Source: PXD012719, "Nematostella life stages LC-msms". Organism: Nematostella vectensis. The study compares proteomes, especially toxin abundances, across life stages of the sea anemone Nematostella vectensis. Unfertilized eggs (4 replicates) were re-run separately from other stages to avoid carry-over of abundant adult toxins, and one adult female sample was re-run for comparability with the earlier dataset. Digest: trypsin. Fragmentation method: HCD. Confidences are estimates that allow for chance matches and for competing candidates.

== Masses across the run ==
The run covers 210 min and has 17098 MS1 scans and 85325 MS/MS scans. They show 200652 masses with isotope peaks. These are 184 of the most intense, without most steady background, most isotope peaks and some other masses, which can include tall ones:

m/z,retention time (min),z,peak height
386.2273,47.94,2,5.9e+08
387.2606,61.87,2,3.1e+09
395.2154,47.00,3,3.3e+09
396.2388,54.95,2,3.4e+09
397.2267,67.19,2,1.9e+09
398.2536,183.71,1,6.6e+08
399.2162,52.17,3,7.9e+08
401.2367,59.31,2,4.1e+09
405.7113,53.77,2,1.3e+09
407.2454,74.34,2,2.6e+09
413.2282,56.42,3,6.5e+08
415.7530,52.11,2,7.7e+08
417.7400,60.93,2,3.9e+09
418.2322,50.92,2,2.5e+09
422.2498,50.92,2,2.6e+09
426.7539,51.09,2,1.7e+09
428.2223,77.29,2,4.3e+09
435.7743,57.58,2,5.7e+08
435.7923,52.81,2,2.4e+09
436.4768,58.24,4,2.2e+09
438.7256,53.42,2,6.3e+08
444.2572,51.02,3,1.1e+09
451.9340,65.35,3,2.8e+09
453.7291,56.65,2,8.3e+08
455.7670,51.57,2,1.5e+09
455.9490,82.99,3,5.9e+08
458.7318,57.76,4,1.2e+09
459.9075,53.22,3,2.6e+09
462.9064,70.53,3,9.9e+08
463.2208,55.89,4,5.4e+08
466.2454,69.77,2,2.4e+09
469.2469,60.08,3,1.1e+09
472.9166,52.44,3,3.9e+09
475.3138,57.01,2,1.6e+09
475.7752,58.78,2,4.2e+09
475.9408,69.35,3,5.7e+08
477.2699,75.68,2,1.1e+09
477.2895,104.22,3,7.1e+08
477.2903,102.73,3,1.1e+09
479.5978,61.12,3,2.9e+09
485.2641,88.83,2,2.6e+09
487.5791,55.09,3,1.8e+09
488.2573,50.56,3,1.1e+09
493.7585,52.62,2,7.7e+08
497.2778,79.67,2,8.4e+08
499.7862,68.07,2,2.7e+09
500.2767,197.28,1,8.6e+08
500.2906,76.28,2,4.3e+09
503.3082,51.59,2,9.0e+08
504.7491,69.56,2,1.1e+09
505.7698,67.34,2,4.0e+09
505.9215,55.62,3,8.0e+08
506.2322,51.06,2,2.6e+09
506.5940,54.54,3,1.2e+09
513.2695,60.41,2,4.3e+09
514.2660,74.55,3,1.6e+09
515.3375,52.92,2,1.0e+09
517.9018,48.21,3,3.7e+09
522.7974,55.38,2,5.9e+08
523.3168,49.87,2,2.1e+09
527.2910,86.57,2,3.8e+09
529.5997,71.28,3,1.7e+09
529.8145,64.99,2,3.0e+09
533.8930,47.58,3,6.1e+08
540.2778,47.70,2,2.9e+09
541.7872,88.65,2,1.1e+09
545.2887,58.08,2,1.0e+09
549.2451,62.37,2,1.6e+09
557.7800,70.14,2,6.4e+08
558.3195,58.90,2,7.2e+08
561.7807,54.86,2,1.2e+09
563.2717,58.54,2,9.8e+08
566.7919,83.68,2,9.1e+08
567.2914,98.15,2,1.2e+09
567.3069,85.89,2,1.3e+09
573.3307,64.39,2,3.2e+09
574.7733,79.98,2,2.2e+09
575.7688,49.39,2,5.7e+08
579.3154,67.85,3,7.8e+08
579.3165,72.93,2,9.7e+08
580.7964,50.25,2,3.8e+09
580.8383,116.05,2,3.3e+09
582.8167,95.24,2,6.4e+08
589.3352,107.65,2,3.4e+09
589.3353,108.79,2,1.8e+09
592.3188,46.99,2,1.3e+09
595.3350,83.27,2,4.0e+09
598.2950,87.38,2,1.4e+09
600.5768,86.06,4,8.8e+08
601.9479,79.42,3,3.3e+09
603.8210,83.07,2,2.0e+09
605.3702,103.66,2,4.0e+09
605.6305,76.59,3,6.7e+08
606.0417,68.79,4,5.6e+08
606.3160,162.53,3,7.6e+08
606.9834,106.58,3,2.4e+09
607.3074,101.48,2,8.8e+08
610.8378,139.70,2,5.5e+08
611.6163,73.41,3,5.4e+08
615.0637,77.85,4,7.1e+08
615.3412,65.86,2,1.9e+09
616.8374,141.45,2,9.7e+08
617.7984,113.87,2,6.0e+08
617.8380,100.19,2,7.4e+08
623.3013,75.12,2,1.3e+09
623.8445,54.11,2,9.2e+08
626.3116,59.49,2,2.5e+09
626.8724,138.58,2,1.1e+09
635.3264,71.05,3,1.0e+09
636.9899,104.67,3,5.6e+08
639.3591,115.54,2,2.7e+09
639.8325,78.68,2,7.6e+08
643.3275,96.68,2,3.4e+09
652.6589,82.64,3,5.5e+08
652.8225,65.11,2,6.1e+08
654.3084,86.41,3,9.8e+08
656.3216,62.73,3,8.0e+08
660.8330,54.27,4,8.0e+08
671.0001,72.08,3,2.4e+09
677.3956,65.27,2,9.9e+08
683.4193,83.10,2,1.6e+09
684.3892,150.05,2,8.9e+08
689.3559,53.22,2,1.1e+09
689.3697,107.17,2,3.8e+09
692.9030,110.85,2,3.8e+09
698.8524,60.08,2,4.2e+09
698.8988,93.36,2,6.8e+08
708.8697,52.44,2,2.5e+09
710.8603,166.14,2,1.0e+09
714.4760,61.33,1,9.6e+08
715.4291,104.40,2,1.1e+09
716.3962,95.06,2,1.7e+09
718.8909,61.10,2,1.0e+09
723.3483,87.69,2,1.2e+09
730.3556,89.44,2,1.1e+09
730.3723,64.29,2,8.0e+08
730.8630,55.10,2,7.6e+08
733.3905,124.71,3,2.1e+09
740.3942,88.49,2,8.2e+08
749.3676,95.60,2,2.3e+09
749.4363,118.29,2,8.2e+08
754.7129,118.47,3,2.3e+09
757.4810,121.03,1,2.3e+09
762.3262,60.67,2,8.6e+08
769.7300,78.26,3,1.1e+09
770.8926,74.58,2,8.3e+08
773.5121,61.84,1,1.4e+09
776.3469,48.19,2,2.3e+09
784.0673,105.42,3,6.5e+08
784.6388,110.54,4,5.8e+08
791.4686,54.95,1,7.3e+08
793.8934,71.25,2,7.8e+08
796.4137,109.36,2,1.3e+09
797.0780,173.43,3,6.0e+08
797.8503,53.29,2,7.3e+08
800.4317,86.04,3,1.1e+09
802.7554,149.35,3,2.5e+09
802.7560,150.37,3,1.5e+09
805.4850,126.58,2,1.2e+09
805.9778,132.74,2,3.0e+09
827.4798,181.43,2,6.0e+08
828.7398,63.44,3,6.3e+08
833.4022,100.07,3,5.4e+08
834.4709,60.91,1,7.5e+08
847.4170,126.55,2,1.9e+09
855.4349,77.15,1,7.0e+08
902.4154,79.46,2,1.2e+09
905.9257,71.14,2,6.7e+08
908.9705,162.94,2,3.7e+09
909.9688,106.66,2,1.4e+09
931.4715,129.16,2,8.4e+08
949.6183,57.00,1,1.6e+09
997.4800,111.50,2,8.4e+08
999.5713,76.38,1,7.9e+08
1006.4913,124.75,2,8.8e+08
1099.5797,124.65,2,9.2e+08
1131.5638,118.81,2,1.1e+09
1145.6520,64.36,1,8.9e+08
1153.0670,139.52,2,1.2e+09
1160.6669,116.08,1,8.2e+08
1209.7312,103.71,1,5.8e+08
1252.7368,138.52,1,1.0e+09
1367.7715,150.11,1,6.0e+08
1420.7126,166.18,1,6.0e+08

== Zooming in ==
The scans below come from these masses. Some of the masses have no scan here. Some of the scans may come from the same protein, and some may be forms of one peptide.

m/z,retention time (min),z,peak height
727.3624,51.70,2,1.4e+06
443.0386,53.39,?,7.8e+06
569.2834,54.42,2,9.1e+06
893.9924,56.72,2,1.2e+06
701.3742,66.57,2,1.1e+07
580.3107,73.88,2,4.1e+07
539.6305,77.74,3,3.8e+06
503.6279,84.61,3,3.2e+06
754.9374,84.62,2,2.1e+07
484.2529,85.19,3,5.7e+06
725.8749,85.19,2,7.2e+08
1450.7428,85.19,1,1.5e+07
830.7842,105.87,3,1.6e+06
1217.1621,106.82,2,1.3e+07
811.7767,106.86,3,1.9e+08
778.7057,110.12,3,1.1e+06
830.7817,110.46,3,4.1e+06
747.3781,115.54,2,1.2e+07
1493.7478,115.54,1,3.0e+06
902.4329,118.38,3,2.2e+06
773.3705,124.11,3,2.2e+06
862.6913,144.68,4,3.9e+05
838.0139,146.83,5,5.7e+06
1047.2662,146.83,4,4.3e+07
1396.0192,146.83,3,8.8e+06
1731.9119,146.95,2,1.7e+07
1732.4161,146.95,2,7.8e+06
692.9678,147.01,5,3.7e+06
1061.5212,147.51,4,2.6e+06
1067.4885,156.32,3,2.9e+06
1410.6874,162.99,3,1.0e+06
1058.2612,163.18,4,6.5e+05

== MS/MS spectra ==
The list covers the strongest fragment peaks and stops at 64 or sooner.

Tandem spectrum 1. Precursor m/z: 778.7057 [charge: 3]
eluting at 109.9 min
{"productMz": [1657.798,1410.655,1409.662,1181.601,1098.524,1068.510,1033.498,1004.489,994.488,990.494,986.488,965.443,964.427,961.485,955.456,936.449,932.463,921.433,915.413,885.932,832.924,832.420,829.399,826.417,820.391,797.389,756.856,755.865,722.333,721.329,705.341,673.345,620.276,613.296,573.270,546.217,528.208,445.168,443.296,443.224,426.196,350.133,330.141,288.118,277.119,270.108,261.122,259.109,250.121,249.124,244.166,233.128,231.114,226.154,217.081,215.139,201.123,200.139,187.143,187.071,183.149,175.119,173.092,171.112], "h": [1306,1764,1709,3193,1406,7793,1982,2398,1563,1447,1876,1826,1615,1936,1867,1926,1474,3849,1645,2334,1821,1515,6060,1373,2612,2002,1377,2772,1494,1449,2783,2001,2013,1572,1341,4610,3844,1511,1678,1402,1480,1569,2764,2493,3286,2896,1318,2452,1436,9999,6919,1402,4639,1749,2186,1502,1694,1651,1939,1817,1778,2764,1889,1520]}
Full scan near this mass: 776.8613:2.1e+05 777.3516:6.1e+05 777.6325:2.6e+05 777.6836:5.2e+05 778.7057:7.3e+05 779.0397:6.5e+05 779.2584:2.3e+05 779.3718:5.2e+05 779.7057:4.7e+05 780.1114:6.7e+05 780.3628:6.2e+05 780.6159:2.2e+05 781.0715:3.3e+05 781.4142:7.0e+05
Fragment matches:
int. AD: 187.071
int. TI-CO: 187.143
int. AK: 200.139
int. TI: 215.139
int. DT: 217.081
y2-H2O: 226.154
y2: 244.166
a2: 249.124
b2-H2O: 259.109
int. ADT-H2O: 270.108
b2: 277.119
int. ADT: 288.118
b3-H2O: 330.141
y4: 443.296
b4-H2O: 445.168
b5-H2O: 546.217
y6: 673.345
y13²⁺: 705.341
y14²⁺: 755.865
y7: 820.391
y15²⁺: 829.399
y16²⁺: 885.932
y8: 921.433
y17²⁺: 936.449
b9-H2O: 964.427
y9: 1068.510
y10: 1181.601
y13: 1409.662
y13 iso1: 1410.655
y15: 1657.798
First choice: EFADTIFTGGNIFTM(+15.99)DDAKPK (99%)

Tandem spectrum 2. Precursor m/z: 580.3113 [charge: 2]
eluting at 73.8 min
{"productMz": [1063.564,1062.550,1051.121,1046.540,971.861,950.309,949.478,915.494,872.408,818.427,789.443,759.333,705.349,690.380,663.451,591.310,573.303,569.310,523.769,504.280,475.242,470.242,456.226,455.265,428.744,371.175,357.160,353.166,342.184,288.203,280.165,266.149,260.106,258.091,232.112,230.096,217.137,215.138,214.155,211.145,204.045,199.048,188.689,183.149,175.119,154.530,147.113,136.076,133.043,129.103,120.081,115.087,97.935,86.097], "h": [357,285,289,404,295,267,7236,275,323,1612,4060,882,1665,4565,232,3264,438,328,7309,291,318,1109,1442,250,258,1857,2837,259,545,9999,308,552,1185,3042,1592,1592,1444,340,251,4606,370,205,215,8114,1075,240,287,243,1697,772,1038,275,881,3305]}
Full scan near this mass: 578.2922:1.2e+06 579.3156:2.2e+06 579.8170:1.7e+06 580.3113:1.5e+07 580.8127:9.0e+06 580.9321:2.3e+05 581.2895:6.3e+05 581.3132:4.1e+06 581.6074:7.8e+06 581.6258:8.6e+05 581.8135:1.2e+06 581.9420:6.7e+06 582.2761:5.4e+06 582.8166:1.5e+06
Fragment matches:
L/I immonium: 86.097
C(cam) immonium: 133.043
y1: 175.119
a2: 183.149
b2: 211.145
int. PC(+57.02)-CO: 230.096
int. C(+57.02)V-CO: 232.112
int. PC(+57.02): 258.091
int. C(+57.02)V: 260.106
y2: 288.203
b3-H2O: 353.166
int. PC(+57.02)V: 357.160
b3: 371.175
int. PC(+57.02)VV: 456.226
b4: 470.242
y8²⁺: 475.242
y4: 504.280
y9²⁺: 523.769
b5: 569.310
y5-H2O: 573.303
y5: 591.310
y6: 690.380
y7: 789.443
b8: 872.408
y8: 949.478
y9: 1046.540
First choice: LPC(+57.02)VVSTDLR (99%)

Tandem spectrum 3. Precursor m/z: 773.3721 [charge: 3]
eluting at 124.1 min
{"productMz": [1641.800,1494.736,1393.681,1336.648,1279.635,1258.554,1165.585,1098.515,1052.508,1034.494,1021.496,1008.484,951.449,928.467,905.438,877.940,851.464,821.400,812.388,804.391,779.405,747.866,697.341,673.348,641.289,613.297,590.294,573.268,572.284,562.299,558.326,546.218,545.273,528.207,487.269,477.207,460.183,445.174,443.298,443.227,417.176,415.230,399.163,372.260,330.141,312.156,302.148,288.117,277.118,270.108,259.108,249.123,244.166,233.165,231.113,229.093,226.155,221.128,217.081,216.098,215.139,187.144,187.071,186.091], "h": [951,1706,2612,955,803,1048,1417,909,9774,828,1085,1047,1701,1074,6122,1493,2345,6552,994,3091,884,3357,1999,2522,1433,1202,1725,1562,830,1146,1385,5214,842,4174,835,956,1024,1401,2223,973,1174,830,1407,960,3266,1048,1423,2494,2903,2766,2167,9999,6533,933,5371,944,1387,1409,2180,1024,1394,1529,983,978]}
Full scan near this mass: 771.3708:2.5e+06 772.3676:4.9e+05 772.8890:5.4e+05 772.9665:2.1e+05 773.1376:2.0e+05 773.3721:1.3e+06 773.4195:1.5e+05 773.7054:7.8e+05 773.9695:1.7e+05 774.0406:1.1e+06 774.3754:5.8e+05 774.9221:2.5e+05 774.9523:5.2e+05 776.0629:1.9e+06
Compared with scan 1, this peptide measures about 16.00 Da lighter. Shared peaks include scan 1's b2, y2, y4 and y6. Moved by the same mass: scan 1's y7 to 804.391, y8 to 905.438, y9 to 1052.508, y10 to 1165.585, y13 to 1393.681.
Fragment matches:
int. AD: 187.071
int. TI-CO: 187.144
int. TI: 215.139
int. TGG: 216.098
int. DT: 217.081
y2-H2O: 226.155
int. GGN: 229.093
y2: 244.166
a2: 249.123
b2-H2O: 259.108
int. ADT-H2O: 270.108
b2: 277.118
int. ADT: 288.117
b3-H2O: 330.141
y3: 372.260
y4: 443.298
b4-H2O: 445.174
b5-H2O: 546.218
y5: 558.326
y6: 673.348
y13²⁺: 697.341
y14²⁺: 747.866
y7: 804.391
y15-H2O²⁺: 812.388
y15²⁺: 821.400
y16²⁺: 877.940
y8: 905.438
y17²⁺: 928.467
y19²⁺: 1021.496
y9-H2O: 1034.494
y9: 1052.508
y10: 1165.585
y11: 1279.635
y12: 1336.648
y13: 1393.681
y14: 1494.736
y15: 1641.800
First choice: EFADTIFTGGNIFTMDDAKPK (99%)

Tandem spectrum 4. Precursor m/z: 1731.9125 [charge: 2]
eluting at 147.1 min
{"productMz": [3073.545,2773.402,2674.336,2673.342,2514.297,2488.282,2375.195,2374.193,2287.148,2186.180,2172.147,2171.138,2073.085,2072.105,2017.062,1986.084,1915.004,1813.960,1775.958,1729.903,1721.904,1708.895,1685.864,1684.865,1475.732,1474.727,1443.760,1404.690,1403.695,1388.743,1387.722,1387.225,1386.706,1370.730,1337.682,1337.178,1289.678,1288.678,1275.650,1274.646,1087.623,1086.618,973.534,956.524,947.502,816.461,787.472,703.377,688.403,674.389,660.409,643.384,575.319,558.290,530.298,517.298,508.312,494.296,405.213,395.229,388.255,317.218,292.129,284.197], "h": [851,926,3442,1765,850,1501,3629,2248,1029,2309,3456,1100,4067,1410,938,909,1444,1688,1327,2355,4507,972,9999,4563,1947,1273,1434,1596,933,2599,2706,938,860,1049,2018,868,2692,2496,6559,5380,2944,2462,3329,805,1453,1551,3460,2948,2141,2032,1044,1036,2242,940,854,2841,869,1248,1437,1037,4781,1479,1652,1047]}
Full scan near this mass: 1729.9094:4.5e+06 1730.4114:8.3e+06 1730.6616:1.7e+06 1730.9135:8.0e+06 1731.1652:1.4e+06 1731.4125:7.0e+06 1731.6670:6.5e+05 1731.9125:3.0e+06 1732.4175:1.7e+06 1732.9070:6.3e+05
Fragment matches:
b3: 284.197
y3: 317.218
y4: 388.255
y5: 517.298
b6: 674.389
y6: 703.377
y7: 816.461
y8: 947.502
y12: 1403.695
y12 iso1: 1404.690
y13: 1474.727
y13 iso1: 1475.732
parent-H2O²⁺: 1721.904
b24: 2514.297
b28: 3073.545
First choice: LGLYNLVGEISDVGTTKP(+15.99)IAEPTEMLWEAGIK at M+2 (90%)

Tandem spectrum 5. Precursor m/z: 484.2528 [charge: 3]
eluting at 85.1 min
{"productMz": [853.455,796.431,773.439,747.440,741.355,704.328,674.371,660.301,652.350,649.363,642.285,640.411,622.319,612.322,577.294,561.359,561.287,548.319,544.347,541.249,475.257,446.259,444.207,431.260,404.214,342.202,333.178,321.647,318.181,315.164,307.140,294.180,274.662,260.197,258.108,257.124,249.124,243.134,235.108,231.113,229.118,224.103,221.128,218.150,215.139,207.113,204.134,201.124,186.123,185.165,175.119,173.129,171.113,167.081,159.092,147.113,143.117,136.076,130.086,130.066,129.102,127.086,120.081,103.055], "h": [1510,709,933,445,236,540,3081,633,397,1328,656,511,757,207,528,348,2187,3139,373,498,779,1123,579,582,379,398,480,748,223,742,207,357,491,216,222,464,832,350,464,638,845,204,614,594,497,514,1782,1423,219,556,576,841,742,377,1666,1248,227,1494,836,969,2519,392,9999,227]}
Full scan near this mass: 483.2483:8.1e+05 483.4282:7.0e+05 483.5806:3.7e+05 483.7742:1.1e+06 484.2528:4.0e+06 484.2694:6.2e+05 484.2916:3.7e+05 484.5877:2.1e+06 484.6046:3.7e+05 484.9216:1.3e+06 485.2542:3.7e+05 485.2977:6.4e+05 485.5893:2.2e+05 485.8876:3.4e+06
Fragment matches:
F immonium: 120.081
y1-H2O: 129.102
y1-NH3: 130.086
y1: 147.113
int. TV-CO: 173.129
y2-H2O: 186.123
int. TV: 201.124
y2: 204.134
a2: 207.113
int. LE-CO: 215.139
int. ID: 229.118
b2: 235.108
int. LE: 243.134
y3-H2O: 315.164
y3: 333.178
int. IDL: 342.202
y4: 446.259
y5: 561.287
b7-H2O: 660.301
y6: 674.371
y7: 773.439
First choice: FSGPSTTVIDLEGK (99%)

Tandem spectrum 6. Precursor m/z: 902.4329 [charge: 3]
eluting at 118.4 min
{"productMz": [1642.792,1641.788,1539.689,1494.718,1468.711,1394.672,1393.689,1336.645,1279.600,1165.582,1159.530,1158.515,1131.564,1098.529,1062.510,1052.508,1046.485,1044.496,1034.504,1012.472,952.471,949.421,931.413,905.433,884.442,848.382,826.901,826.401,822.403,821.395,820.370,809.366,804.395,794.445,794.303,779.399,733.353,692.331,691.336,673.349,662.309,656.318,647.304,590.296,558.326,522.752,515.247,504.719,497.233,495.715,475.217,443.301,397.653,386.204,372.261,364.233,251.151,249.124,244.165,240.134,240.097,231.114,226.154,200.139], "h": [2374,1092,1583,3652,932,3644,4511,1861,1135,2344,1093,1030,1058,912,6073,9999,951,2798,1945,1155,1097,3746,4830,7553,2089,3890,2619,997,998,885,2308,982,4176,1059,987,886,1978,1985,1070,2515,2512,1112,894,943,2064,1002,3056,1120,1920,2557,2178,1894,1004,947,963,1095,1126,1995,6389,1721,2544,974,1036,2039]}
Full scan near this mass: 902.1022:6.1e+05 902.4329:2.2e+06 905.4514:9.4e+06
Fragment matches:
y2-H2O: 226.154
y2: 244.165
y3: 372.261
int. QKE: 386.204
y4: 443.301
y8²⁺: 475.217
y5: 558.326
y6-NH3: 656.318
y11²⁺: 662.309
y6: 673.349
b6: 691.336
y8-H2O: 931.413
y8: 949.421
y19-H2O²⁺: 1034.504
b21-H2O²⁺: 1158.515
First choice: SQKEFADTIFTGGNIFT(+27.99)M(+15.99)DDAKPK (35%)

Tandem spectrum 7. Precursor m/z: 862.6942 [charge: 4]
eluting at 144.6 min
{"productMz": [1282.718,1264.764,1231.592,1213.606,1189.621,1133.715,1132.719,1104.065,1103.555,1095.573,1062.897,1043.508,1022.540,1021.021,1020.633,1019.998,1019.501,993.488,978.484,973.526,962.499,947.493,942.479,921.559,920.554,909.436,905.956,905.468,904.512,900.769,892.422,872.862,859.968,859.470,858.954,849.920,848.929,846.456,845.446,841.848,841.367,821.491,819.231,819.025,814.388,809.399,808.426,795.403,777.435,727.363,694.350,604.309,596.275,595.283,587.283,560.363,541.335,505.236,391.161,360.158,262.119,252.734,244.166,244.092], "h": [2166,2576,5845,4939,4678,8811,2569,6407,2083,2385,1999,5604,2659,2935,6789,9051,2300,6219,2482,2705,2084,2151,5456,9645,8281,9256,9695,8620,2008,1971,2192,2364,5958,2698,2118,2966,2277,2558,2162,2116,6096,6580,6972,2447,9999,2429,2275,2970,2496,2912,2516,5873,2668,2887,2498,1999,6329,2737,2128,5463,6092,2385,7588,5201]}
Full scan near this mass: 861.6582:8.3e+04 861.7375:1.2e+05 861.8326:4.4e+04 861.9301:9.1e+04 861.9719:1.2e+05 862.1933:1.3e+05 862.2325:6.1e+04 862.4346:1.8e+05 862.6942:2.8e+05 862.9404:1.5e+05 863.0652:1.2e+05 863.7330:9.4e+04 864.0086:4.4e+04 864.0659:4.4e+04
Fragment matches:
y5: 595.283
y6: 694.350
y7: 795.403
b7: 814.388
b15²⁺: 848.929
y8-NH3: 892.422
b16²⁺: 905.468
y8: 909.436
b18²⁺: 1019.501
b18²⁺ iso1: 1019.998
y9: 1022.540
b20²⁺: 1103.555
b20²⁺ iso1: 1104.065
First choice: DFTEHLAGAMWRPAIIPMPAFAINTVFGSER at M+2 (90%)

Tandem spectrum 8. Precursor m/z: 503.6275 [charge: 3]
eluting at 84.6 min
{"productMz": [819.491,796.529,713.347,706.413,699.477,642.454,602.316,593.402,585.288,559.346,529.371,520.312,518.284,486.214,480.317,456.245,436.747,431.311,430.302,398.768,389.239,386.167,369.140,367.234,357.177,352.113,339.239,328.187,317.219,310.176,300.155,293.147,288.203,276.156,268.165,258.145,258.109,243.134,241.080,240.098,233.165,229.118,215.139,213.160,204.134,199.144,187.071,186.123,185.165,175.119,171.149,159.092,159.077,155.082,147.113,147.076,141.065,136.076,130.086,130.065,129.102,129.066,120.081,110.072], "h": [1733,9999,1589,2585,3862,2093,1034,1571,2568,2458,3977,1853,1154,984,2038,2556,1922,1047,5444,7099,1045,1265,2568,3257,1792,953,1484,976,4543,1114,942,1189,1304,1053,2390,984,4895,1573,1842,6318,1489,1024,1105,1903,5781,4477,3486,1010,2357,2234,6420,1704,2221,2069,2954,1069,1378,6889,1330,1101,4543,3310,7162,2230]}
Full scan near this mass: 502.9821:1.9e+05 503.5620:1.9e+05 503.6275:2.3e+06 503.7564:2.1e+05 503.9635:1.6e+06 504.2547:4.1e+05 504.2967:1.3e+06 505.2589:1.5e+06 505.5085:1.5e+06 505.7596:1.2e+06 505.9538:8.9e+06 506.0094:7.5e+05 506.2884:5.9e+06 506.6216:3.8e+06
Fragment matches:
y1-H2O: 129.102
y1-NH3: 130.086
y1: 147.113
a2: 171.149
y2-H2O: 186.123
b2: 199.144
y2: 204.134
int. PGL: 268.165
b3-H2O: 310.176
y3: 317.219
b3: 328.187
int. VEQ: 357.177
int. PGLV: 367.234
int. QEQ: 386.167
y8²⁺: 398.768
y4: 430.302
b4: 456.245
int. PGLVI: 480.317
y5: 529.371
b5: 585.288
int. PGLVIL: 593.402
y6: 642.454
y7: 699.477
b6: 713.347
y8: 796.529
First choice: VVEQEQPGLVILGK (99%)

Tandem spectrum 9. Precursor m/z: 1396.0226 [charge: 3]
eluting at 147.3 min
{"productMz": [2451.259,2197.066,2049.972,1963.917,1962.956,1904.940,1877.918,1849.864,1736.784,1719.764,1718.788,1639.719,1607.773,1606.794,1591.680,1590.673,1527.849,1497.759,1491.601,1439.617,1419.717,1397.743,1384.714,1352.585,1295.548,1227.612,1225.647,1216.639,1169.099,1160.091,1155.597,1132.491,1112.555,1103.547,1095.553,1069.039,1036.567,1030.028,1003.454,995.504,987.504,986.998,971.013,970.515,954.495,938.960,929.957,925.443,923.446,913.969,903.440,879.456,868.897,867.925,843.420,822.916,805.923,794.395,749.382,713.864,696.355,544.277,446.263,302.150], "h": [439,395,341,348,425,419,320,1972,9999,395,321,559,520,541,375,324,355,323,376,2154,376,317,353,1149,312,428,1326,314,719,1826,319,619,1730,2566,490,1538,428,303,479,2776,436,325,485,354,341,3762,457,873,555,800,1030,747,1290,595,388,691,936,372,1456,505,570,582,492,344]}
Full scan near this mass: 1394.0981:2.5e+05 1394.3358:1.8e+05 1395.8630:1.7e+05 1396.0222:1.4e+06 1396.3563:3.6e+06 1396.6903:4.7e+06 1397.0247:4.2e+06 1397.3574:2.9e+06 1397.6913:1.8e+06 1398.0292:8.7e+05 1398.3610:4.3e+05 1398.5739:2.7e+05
Fragment matches:
int. FPG: 302.150
y4: 446.263
int. PGFIE: 544.277
y6: 696.355
b7: 794.395
y7: 843.420
b15²⁺: 867.925
y15²⁺: 868.897
b16²⁺: 903.440
b8: 923.446
y16²⁺: 925.443
b17-H2O²⁺: 929.957
b17²⁺: 938.960
b18-NH3²⁺: 986.998
b18-NH3²⁺ iso1: 987.504
b18²⁺: 995.504
y8: 1003.454
b19²⁺: 1069.039
b20-H2O²⁺: 1103.547
b20²⁺: 1112.555
y9: 1132.491
b21-H2O²⁺: 1160.091
b21²⁺: 1169.099
b22-H2O²⁺: 1216.639
b22²⁺: 1225.647
y10: 1295.548
y11: 1352.585
y12: 1439.617
b14: 1606.794
y14: 1639.719
y15-H2O: 1718.788
y15-NH3: 1719.764
y15: 1736.784
y16: 1849.864
y17: 1962.956
y18: 2049.972
y19: 2197.066
First choice: TMFPGFIEPHQHAIQAAIFSILPSISGYEC(+57.02)FSYAEVK (99%)

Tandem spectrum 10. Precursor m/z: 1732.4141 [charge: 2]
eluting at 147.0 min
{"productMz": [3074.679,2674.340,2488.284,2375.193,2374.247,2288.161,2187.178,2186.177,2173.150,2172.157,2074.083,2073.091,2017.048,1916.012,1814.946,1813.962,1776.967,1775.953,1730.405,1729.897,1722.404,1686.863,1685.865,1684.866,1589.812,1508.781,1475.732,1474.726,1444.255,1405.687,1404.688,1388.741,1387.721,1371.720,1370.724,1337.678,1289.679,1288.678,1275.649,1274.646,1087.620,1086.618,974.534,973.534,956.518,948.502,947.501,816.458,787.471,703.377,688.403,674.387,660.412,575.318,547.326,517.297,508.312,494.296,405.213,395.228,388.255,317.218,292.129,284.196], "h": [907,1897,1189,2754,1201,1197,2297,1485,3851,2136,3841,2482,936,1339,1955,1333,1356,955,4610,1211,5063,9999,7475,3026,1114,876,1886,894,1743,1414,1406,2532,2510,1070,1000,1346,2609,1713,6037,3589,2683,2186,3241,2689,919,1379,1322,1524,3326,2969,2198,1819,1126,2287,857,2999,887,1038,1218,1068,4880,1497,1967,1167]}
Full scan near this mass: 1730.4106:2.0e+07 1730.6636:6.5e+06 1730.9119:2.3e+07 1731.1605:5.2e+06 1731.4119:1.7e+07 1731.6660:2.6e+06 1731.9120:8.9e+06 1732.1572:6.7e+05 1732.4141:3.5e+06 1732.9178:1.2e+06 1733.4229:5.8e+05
Fragment matches:
b3: 284.196
y3: 317.218
y4: 388.255
y5: 517.297
b6: 674.387
y6: 703.377
y7: 816.458
y8: 947.501
y8 iso1: 948.502
y13: 1474.726
y13 iso1: 1475.732
First choice: LGLYNLVGEISDVGTTKP(+15.99)IAEPTEMLWEAGIK at M+3 (90%)

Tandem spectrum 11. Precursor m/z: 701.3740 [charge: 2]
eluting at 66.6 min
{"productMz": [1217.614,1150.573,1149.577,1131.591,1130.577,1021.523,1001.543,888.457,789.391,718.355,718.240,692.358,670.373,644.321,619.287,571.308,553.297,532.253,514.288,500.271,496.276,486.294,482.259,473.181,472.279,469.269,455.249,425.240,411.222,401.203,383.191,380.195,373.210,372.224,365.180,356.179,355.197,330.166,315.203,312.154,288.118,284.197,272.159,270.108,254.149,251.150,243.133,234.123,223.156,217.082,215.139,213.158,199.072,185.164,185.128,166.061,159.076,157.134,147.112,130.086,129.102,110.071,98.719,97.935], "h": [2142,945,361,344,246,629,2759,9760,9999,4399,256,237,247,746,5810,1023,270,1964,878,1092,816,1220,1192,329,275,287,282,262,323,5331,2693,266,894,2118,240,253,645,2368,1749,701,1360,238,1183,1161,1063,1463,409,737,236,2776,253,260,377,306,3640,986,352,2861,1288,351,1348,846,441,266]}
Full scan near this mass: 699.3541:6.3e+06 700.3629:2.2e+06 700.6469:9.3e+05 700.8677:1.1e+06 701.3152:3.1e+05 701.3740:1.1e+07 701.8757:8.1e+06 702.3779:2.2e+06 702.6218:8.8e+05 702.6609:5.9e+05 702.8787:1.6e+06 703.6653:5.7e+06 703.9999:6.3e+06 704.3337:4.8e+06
Fragment matches:
y1-H2O: 129.102
y1-NH3: 130.086
y1: 147.112
a2: 157.134
int. AS: 159.076
b2: 185.128
int. IV-CO: 185.164
int. SE-H2O: 199.072
int. IV: 213.158
int. EI-CO: 215.139
int. SE: 217.082
int. EI: 243.133
b3-H2O: 254.149
int. ASE-H2O: 270.108
b3: 272.159
int. IVA: 284.197
int. ASE: 288.118
int. SEI-H2O: 312.154
y3: 315.203
int. SEI: 330.166
y4-NH3: 355.197
y4: 372.224
a4: 373.210
b4-H2O: 383.191
b4: 401.203
a5: 486.294
b5-H2O: 496.276
b5: 514.288
y5: 532.253
y6: 619.287
y7: 718.355
y8: 789.391
y9: 888.457
y10: 1001.543
y11: 1130.577
y12: 1217.614
First choice: IASEIVAVSC(+57.02)GPAK (99%)

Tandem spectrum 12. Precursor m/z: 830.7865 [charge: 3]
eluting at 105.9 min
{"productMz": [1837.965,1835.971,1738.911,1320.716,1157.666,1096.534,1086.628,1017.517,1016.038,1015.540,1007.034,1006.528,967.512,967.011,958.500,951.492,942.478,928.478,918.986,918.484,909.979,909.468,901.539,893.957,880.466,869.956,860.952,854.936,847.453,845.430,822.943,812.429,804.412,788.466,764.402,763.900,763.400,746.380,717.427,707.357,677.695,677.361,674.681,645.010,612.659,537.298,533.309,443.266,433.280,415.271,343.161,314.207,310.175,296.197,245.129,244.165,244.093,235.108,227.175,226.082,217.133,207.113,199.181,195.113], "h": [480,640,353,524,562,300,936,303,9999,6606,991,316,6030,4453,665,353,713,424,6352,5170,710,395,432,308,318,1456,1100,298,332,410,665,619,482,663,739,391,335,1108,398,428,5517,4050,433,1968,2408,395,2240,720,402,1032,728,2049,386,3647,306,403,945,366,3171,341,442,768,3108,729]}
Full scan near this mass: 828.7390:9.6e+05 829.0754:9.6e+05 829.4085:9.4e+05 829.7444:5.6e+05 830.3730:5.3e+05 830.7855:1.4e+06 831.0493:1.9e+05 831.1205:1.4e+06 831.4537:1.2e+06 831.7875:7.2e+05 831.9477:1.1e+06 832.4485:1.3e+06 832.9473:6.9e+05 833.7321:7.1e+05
Fragment matches:
int. PP: 195.113
a2: 199.181
int. SF-CO: 207.113
int. FP-CO: 217.133
int. EN-H2O: 226.082
b2: 227.175
int. SF: 235.108
int. EN: 244.093
int. FP: 245.129
b3-H2O: 296.197
y2: 310.175
b3: 314.207
b4-H2O: 443.266
y4: 537.298
y6-NH3: 746.380
y6: 763.400
y14-H2O²⁺: 812.429
y15-H2O²⁺: 860.952
y15²⁺: 869.956
y16-H2O²⁺: 909.468
y16-NH3²⁺: 909.979
y16²⁺: 918.484
y16²⁺ iso1: 918.986
y17-NH3²⁺: 958.500
y17²⁺: 967.011
y17²⁺ iso1: 967.512
y18-H2O²⁺: 1006.528
y18-NH3²⁺: 1007.034
y18²⁺: 1015.540
y18²⁺ iso1: 1016.038
y15: 1738.911
y16: 1835.971
First choice: ILSFPPPPSNGLVLH(+57.02)TPENLYK (35%)

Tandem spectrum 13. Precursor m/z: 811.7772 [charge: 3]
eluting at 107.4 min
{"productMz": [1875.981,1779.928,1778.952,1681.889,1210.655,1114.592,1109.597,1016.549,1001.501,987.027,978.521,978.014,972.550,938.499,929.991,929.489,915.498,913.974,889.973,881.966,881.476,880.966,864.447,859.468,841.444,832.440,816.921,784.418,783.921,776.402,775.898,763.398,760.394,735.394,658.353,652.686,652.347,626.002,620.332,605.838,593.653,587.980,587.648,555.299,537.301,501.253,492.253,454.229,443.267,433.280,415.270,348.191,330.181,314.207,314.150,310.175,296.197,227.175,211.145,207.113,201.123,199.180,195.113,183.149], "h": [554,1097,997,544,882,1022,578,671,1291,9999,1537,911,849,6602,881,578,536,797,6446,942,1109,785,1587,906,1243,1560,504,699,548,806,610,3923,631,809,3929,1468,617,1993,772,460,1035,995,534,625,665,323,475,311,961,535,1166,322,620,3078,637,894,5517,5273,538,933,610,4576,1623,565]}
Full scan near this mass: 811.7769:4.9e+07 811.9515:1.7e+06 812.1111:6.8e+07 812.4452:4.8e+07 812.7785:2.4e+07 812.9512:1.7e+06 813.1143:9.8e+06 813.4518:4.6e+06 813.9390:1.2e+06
Fragment matches:
int. PP: 195.113
a2: 199.180
int. LS: 201.123
b2: 227.175
b3-H2O: 296.197
y2: 310.175
b3: 314.207
int. LSF-H2O: 330.181
int. LSF: 348.191
b4-H2O: 443.267
int. PENL: 454.229
y8-H2O²⁺: 492.253
y8²⁺: 501.253
y4: 537.301
y6: 763.398
y14-H2O²⁺: 783.921
y14-NH3²⁺: 784.418
y15-H2O²⁺: 832.440
y15²⁺: 841.444
y7: 864.447
y16-H2O²⁺: 880.966
y16-H2O²⁺ iso1: 881.476
y16²⁺: 889.973
y17-H2O²⁺: 929.489
y17-NH3²⁺: 929.991
y17²⁺: 938.499
y18-H2O²⁺: 978.014
y18-NH3²⁺: 978.521
y18²⁺: 987.027
y8: 1001.501
y9: 1114.592
y15: 1681.889
y16: 1778.952
y17: 1875.981
First choice: ILSFPPPPSNGLVLHTPENLYK (99%)

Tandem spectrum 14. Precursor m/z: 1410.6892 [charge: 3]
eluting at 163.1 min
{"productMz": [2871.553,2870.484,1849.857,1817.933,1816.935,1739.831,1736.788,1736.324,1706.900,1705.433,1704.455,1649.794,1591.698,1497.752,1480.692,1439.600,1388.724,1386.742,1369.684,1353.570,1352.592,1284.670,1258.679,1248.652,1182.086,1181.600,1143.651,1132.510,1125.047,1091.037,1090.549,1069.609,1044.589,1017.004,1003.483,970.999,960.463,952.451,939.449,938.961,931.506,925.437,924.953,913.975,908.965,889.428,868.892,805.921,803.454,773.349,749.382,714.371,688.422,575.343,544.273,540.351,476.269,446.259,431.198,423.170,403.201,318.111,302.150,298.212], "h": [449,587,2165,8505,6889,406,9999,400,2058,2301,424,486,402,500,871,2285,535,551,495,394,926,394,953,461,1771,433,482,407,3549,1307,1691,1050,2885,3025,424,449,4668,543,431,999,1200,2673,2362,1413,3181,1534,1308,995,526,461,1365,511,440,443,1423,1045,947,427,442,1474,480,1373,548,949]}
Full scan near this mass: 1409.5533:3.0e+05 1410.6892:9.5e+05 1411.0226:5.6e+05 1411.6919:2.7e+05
Fragment matches: none
First choice: no confident match

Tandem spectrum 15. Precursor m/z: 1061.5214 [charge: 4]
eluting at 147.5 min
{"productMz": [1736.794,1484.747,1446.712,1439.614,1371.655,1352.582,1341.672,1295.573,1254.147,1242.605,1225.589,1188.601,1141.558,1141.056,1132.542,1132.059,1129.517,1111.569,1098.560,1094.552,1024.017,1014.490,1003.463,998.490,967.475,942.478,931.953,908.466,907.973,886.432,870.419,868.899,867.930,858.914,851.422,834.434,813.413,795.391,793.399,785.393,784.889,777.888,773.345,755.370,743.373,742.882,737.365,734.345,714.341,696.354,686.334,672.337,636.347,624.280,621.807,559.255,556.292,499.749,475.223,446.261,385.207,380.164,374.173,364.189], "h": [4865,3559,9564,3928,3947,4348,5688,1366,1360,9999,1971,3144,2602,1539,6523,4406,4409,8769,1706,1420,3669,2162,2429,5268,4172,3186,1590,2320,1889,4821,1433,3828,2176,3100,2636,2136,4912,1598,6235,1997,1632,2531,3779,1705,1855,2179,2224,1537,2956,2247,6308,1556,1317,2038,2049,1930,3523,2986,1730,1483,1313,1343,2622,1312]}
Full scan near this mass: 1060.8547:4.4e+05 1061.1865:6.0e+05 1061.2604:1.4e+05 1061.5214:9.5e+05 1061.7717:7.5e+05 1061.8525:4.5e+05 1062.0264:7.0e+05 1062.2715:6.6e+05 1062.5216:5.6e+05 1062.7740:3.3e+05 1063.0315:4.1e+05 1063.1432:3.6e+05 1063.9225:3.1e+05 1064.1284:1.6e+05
Fragment matches: none
First choice: unknown

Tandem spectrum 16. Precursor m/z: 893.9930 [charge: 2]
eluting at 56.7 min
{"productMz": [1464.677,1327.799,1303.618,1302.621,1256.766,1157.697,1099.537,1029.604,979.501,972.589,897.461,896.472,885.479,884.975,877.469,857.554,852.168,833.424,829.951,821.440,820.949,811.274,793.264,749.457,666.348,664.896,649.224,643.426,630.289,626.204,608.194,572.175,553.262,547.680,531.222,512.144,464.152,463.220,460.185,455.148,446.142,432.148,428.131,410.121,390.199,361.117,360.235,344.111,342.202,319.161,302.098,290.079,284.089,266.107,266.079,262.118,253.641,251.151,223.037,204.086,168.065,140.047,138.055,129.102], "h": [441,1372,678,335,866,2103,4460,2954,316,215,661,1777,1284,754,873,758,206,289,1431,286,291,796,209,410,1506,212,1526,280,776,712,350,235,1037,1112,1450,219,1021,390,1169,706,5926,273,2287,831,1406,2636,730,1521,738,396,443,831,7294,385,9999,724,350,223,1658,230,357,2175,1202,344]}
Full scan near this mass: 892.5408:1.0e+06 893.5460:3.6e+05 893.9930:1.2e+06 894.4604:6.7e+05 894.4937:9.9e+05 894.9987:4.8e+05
Fragment matches:
y1-H2O: 129.102
b2: 290.079
y3: 360.235
b3: 361.117
b4: 460.185
b5: 531.222
b6: 630.289
y6: 643.426
y15²⁺: 749.457
b16²⁺: 820.949
y8: 857.554
parent-NH3²⁺: 885.479
y9: 972.589
y10: 1029.604
y11: 1157.697
y12: 1256.766
y13: 1327.799
First choice: C(+57.02)EAVAVKGDTILAVGRK (99%)

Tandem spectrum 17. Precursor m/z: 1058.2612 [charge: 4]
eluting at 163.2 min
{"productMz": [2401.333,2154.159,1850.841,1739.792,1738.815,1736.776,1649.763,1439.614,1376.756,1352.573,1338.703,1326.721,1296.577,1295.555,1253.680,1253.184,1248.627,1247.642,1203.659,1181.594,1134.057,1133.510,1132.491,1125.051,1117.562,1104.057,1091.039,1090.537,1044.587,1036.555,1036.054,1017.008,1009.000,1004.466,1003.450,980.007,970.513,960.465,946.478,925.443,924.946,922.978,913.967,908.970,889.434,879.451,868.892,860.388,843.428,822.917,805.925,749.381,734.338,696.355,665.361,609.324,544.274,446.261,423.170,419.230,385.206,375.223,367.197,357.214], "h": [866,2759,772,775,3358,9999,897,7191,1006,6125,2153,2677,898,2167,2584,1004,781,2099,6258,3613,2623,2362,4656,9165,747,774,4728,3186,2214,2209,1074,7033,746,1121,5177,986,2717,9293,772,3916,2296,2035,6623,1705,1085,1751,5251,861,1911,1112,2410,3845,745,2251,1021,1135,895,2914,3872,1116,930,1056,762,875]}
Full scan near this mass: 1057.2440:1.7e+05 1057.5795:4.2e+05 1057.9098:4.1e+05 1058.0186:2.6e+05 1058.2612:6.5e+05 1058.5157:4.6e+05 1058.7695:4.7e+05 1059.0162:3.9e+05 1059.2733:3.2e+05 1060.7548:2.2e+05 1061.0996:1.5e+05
Fragment matches: none
First choice: unknown

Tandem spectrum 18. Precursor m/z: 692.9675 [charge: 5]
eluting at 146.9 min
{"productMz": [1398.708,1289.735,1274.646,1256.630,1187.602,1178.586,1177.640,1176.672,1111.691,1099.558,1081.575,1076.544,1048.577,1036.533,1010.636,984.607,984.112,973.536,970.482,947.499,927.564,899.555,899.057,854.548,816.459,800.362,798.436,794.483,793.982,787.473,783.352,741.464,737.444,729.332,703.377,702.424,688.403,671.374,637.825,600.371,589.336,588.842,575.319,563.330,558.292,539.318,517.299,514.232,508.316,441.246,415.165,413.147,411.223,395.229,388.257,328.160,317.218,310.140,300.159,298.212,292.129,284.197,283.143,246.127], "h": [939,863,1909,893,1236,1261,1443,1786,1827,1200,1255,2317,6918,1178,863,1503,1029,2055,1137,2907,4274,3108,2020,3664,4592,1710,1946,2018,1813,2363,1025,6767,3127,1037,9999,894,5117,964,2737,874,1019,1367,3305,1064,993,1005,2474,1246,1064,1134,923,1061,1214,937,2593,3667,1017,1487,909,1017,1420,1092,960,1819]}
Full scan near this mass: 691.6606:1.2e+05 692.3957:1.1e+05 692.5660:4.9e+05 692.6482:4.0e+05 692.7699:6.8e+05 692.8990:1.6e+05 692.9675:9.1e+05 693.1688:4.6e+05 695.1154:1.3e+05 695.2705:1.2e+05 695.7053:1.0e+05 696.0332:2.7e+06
Fragment matches:
b3: 284.197
y3: 317.218
y4: 388.257
int. IAEP: 411.223
y5: 517.299
y11²⁺: 637.825
y6: 703.377
y7: 816.459
y8: 947.499
y9: 1076.544
First choice: LGLYNLVGEISDVGTTKP(+15.99)IAEPTEMLWEAGIK (90%)

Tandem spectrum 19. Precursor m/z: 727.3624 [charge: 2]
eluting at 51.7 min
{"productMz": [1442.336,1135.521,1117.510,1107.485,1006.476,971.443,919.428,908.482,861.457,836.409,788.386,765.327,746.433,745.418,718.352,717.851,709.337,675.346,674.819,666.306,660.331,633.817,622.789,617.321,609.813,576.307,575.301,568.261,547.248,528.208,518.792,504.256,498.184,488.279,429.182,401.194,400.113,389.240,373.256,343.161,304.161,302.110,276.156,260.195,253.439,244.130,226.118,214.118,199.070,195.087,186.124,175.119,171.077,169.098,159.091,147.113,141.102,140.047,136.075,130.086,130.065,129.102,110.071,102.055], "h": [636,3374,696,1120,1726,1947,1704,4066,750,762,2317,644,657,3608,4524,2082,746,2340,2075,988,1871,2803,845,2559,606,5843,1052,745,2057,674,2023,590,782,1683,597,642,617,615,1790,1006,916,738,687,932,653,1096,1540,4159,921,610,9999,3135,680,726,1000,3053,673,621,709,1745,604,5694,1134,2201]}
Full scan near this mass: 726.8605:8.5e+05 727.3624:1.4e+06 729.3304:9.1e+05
Fragment matches:
E immonium: 102.055
Y immonium: 136.075
W immonium: 159.091
y1: 175.119
b2: 302.110
y3: 373.256
y4: 488.279
y8²⁺: 518.792
b4-NH3: 528.208
y9²⁺: 576.307
y5: 617.321
y10²⁺: 633.817
parent-H2O²⁺: 717.851
parent-NH3²⁺: 718.352
y6: 745.418
y7: 908.482
First choice: WDDKYKEDVVR at M+1 (99%)

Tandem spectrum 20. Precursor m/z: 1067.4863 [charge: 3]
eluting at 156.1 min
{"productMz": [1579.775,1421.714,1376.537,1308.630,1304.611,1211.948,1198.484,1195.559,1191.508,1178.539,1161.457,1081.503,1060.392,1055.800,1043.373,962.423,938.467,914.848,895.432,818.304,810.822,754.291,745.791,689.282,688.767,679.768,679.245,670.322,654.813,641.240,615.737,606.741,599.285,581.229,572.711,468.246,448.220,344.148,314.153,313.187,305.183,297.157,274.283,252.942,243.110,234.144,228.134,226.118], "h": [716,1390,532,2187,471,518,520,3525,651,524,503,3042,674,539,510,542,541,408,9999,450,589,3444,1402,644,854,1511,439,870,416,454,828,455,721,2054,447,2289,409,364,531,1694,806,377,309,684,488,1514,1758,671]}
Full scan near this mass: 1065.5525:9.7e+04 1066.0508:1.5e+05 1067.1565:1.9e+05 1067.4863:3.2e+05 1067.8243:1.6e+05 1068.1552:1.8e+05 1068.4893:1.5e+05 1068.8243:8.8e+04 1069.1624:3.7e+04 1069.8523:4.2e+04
Fragment matches:
int. PQ: 226.118
int. LN: 228.134
y2: 234.144
int. NQ: 243.110
int. PQA: 297.157
y3: 305.183
b3: 313.187
int. IDD: 344.148
y8²⁺: 448.220
y4: 468.246
y5: 599.285
b6-NH3: 641.240
y11²⁺: 654.813
y6: 670.322
b7: 818.304
y8: 895.432
b9-NH3: 1043.373
b9: 1060.392
y9: 1081.503
b10: 1161.457
y10-NH3: 1178.539
y10: 1195.559
y11: 1308.630
b12: 1376.537
y12: 1421.714
y14: 1579.775
First choice: QAIDDDC(+57.02)NQTSQMLSAILNWPQAMYASK at M+1 (99%)

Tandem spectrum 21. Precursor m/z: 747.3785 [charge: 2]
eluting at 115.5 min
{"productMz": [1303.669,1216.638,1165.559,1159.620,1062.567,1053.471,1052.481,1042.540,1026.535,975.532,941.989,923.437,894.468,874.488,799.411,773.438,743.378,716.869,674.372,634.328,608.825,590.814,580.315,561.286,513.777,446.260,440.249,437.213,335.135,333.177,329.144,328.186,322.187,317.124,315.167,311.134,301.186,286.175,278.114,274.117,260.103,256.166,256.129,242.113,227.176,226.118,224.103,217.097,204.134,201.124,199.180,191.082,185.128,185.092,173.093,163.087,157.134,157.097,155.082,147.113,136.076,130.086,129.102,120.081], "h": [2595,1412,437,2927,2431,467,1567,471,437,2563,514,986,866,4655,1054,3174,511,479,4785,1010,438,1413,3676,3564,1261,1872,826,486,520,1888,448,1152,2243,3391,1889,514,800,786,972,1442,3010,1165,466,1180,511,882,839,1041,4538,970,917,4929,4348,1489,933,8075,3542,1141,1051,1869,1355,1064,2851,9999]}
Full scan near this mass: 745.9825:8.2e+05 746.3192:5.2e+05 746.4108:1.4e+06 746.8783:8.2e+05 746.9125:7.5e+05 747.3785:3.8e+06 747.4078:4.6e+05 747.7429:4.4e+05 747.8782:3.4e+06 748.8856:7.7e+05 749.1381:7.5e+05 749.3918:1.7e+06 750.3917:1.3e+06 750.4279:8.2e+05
Against scan 5, this peptide measures about 43.01 Da heavier. Shared peaks include that scan's y1, y2, y3, y4, y5, y6 and y7. Moved by the same mass: scan 5's b2 to 278.114.
Fragment matches:
F immonium: 120.081
y1-H2O: 129.102
y1-NH3: 130.086
y1: 147.113
int. GP: 155.082
int. PS-CO: 157.097
a1: 163.087
int. PS: 185.092
b1: 191.082
int. TV: 201.124
y2: 204.134
int. SGP-H2O: 224.103
int. SGP: 242.113
b2-H2O: 260.103
b2: 278.114
y3-H2O: 315.167
b3-H2O: 317.124
int. VID: 328.186
int. SGPS: 329.144
y3: 333.177
b3: 335.135
y4: 446.260
y5: 561.286
y11²⁺: 580.315
y12²⁺: 608.825
y6: 674.372
y7: 773.438
y8: 874.488
y9: 975.532
y10: 1062.567
y11: 1159.620
y12: 1216.638
y13: 1303.669
First choice: (+43.01)-FSGPSTTVIDLEGK (85%)

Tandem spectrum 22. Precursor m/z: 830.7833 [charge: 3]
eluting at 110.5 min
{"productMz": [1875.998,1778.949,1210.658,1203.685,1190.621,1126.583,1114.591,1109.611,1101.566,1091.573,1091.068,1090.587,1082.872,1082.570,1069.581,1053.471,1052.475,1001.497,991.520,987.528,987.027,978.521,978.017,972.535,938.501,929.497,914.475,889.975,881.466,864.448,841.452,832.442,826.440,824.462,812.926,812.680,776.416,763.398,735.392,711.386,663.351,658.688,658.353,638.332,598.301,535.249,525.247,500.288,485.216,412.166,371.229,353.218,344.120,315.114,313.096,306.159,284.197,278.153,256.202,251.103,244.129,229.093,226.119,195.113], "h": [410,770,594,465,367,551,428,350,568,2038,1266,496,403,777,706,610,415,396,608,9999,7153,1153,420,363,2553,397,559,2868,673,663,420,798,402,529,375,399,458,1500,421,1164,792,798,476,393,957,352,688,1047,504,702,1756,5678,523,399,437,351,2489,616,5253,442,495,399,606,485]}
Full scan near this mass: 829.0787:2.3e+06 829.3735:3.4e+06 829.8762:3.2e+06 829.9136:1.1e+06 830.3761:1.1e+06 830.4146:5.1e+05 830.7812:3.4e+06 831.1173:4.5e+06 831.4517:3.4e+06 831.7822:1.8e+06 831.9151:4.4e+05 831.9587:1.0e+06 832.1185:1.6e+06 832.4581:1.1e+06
Relative to scan 13, the neutral mass is about 57.02 Da heavier. The peaks in common include scan 13's y8, y9, y15²⁺, y16, y16²⁺, y17, y17²⁺ and y18²⁺. Moved by the same mass: scan 13's b2 to 284.197, b3 to 371.229.
Fragment matches:
int. PP: 195.113
a2: 256.202
b2: 284.197
b3-H2O: 353.218
b3: 371.229
b4-H2O: 500.288
y6: 763.398
y15-H2O²⁺: 832.442
y15²⁺: 841.452
y7: 864.448
y16-NH3²⁺: 881.466
y16²⁺: 889.975
y17-H2O²⁺: 929.497
y17²⁺: 938.501
y18-H2O²⁺: 978.017
y18-NH3²⁺: 978.521
y18²⁺: 987.027
y18²⁺ iso1: 987.528
y8: 1001.497
b20-NH3²⁺: 1082.570
y9: 1114.591
y16: 1778.949
y17: 1875.998
First choice: (+57.02)-ILSFPPPPSNGLVLHTPENLYK (70%)

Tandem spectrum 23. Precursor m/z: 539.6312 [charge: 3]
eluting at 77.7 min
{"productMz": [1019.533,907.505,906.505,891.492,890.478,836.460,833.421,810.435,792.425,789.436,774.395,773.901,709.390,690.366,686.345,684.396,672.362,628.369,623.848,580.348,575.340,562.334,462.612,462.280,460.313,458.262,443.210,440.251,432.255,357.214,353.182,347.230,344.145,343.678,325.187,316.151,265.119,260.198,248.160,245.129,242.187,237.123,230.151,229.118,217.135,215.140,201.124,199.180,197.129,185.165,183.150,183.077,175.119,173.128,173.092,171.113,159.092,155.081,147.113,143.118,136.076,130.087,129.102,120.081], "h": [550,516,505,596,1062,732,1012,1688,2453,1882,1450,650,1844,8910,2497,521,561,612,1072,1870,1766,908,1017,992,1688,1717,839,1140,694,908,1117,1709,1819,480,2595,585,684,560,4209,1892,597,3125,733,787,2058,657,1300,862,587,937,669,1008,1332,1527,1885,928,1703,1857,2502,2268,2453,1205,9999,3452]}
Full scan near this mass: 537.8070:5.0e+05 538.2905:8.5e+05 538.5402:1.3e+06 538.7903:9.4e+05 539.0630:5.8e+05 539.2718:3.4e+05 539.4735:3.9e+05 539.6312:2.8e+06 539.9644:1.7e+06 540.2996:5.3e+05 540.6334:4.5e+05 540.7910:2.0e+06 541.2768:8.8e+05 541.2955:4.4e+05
Fragment matches:
y1-H2O: 129.102
y1-NH3: 130.087
y1: 147.113
a2: 173.092
b2-H2O: 183.077
y2-H2O: 230.151
y2: 248.160
int. TVD: 316.151
int. DDL: 344.145
y3: 347.230
b4-H2O: 353.182
int. KVE: 357.214
int. KVET: 458.262
y4: 460.313
y5: 575.340
b6-H2O: 580.348
y11²⁺: 623.848
y6-H2O: 672.362
y6: 690.366
b7-H2O: 709.390
y7: 789.436
b8-H2O: 810.435
y8: 890.478
y9: 1019.533
First choice: EAGIKVETVDDLVTK (99%)

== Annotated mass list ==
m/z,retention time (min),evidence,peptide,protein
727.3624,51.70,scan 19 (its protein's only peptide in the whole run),WDDKYKEDVVR at M+1,Epimerase family protein SDR39U1 (A7RRE4) (rests on one peptide)
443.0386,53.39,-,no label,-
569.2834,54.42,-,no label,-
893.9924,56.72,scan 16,C(+57.02)EAVAVKGDTILAVGRK,Amidohydrolase 3 domain-containing protein (A7RVE1)
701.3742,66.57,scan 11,IASEIVAVSC(+57.02)GPAK,Electron transfer flavoprotein subunit beta (A7SRQ1)
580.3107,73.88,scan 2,LPC(+57.02)VVSTDLR,Electron transfer flavoprotein subunit beta (A7SRQ1)
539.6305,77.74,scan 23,EAGIKVETVDDLVTK,a variant or close relative of Electron transfer flavoprotein subunit beta (A7SRQ1)
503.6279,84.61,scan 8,VVEQEQPGLVILGK,Electron transfer flavoprotein subunit beta (A7SRQ1)
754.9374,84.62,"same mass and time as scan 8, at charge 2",VVEQEQPGLVILGK,Electron transfer flavoprotein subunit beta (A7SRQ1)
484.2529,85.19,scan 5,FSGPSTTVIDLEGK,Amidohydrolase 3 domain-containing protein (A7RVE1)
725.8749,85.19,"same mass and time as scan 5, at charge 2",FSGPSTTVIDLEGK,Amidohydrolase 3 domain-containing protein (A7RVE1)
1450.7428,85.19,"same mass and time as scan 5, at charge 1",FSGPSTTVIDLEGK,Amidohydrolase 3 domain-containing protein (A7RVE1)
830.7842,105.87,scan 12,ILSFPPPPSNGLVLH(+57.02)TPENLYK (only a guess),"a variant or close relative of Amidohydrolase 3 domain-containing protein (A7RVE1), if the peptide is right"
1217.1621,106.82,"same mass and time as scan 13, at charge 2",ILSFPPPPSNGLVLHTPENLYK,a variant or close relative of Amidohydrolase 3 domain-containing protein (A7RVE1)
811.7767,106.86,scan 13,ILSFPPPPSNGLVLHTPENLYK,a variant or close relative of Amidohydrolase 3 domain-containing protein (A7RVE1)
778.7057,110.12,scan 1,EFADTIFTGGNIFTM(+15.99)DDAKPK,Amidohydrolase 3 domain-containing protein (A7RVE1)
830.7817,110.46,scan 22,(+57.02)-ILSFPPPPSNGLVLHTPENLYK (uncertain),"a variant or close relative of Amidohydrolase 3 domain-containing protein (A7RVE1), if the peptide is right"
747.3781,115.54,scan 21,(+43.01)-FSGPSTTVIDLEGK,Amidohydrolase 3 domain-containing protein (A7RVE1)
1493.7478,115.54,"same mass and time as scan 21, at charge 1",(+43.01)-FSGPSTTVIDLEGK,Amidohydrolase 3 domain-containing protein (A7RVE1)
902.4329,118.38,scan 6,SQKEFADTIFTGGNIFT(+27.99)M(+15.99)DDAKPK (only a guess),"Amidohydrolase 3 domain-containing protein (A7RVE1), if the peptide is right"
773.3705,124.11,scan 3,EFADTIFTGGNIFTMDDAKPK,Amidohydrolase 3 domain-containing protein (A7RVE1)
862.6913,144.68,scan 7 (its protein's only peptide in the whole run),DFTEHLAGAMWRPAIIPMPAFAINTVFGSER at M+2,Epimerase family protein SDR39U1 (A7RRE4) (rests on one peptide)
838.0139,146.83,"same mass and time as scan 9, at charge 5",TMFPGFIEPHQHAIQAAIFSILPSISGYEC(+57.02)FSYAEVK,Amidohydrolase 3 domain-containing protein (A7RVE1)
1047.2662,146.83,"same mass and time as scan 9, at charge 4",TMFPGFIEPHQHAIQAAIFSILPSISGYEC(+57.02)FSYAEVK,Amidohydrolase 3 domain-containing protein (A7RVE1)
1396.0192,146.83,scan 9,TMFPGFIEPHQHAIQAAIFSILPSISGYEC(+57.02)FSYAEVK,Amidohydrolase 3 domain-containing protein (A7RVE1)
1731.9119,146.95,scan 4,LGLYNLVGEISDVGTTKP(+15.99)IAEPTEMLWEAGIK at M+2,a variant or close relative of Amidohydrolase 3 domain-containing protein (A7RVE1)
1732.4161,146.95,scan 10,LGLYNLVGEISDVGTTKP(+15.99)IAEPTEMLWEAGIK at M+3,a variant or close relative of Amidohydrolase 3 domain-containing protein (A7RVE1)
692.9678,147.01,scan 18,LGLYNLVGEISDVGTTKP(+15.99)IAEPTEMLWEAGIK,a variant or close relative of Amidohydrolase 3 domain-containing protein (A7RVE1)
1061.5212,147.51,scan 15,no label,-
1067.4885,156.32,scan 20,QAIDDDC(+57.02)NQTSQMLSAILNWPQAMYASK at M+1,Electron transfer flavoprotein subunit beta (A7SRQ1)
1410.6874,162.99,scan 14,no label,-
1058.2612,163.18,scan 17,no label,-

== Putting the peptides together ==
- Scans 1, 3, 4, 5, 9, 10, 13, 16, 18 and 21: 6 peptides of Amidohydrolase 3 domain-containing protein (NEMVEDRAFT_v1g202708, A7RVE1) or of its close relatives. Scans 6, 12 and 22 may belong here too.
- Scans 2, 8, 11, 20 and 23: 5 peptides of Electron transfer flavoprotein subunit beta (NEMVEDRAFT_v1g192806, A7SRQ1) or of its close relatives.
- Scans 7 and 19: 2 peptides of Epimerase family protein SDR39U1 (NEMVEDRAFT_v1g161857, A7RRE4). These scans cover residues 103-113 and 261-291 of its 327 residues.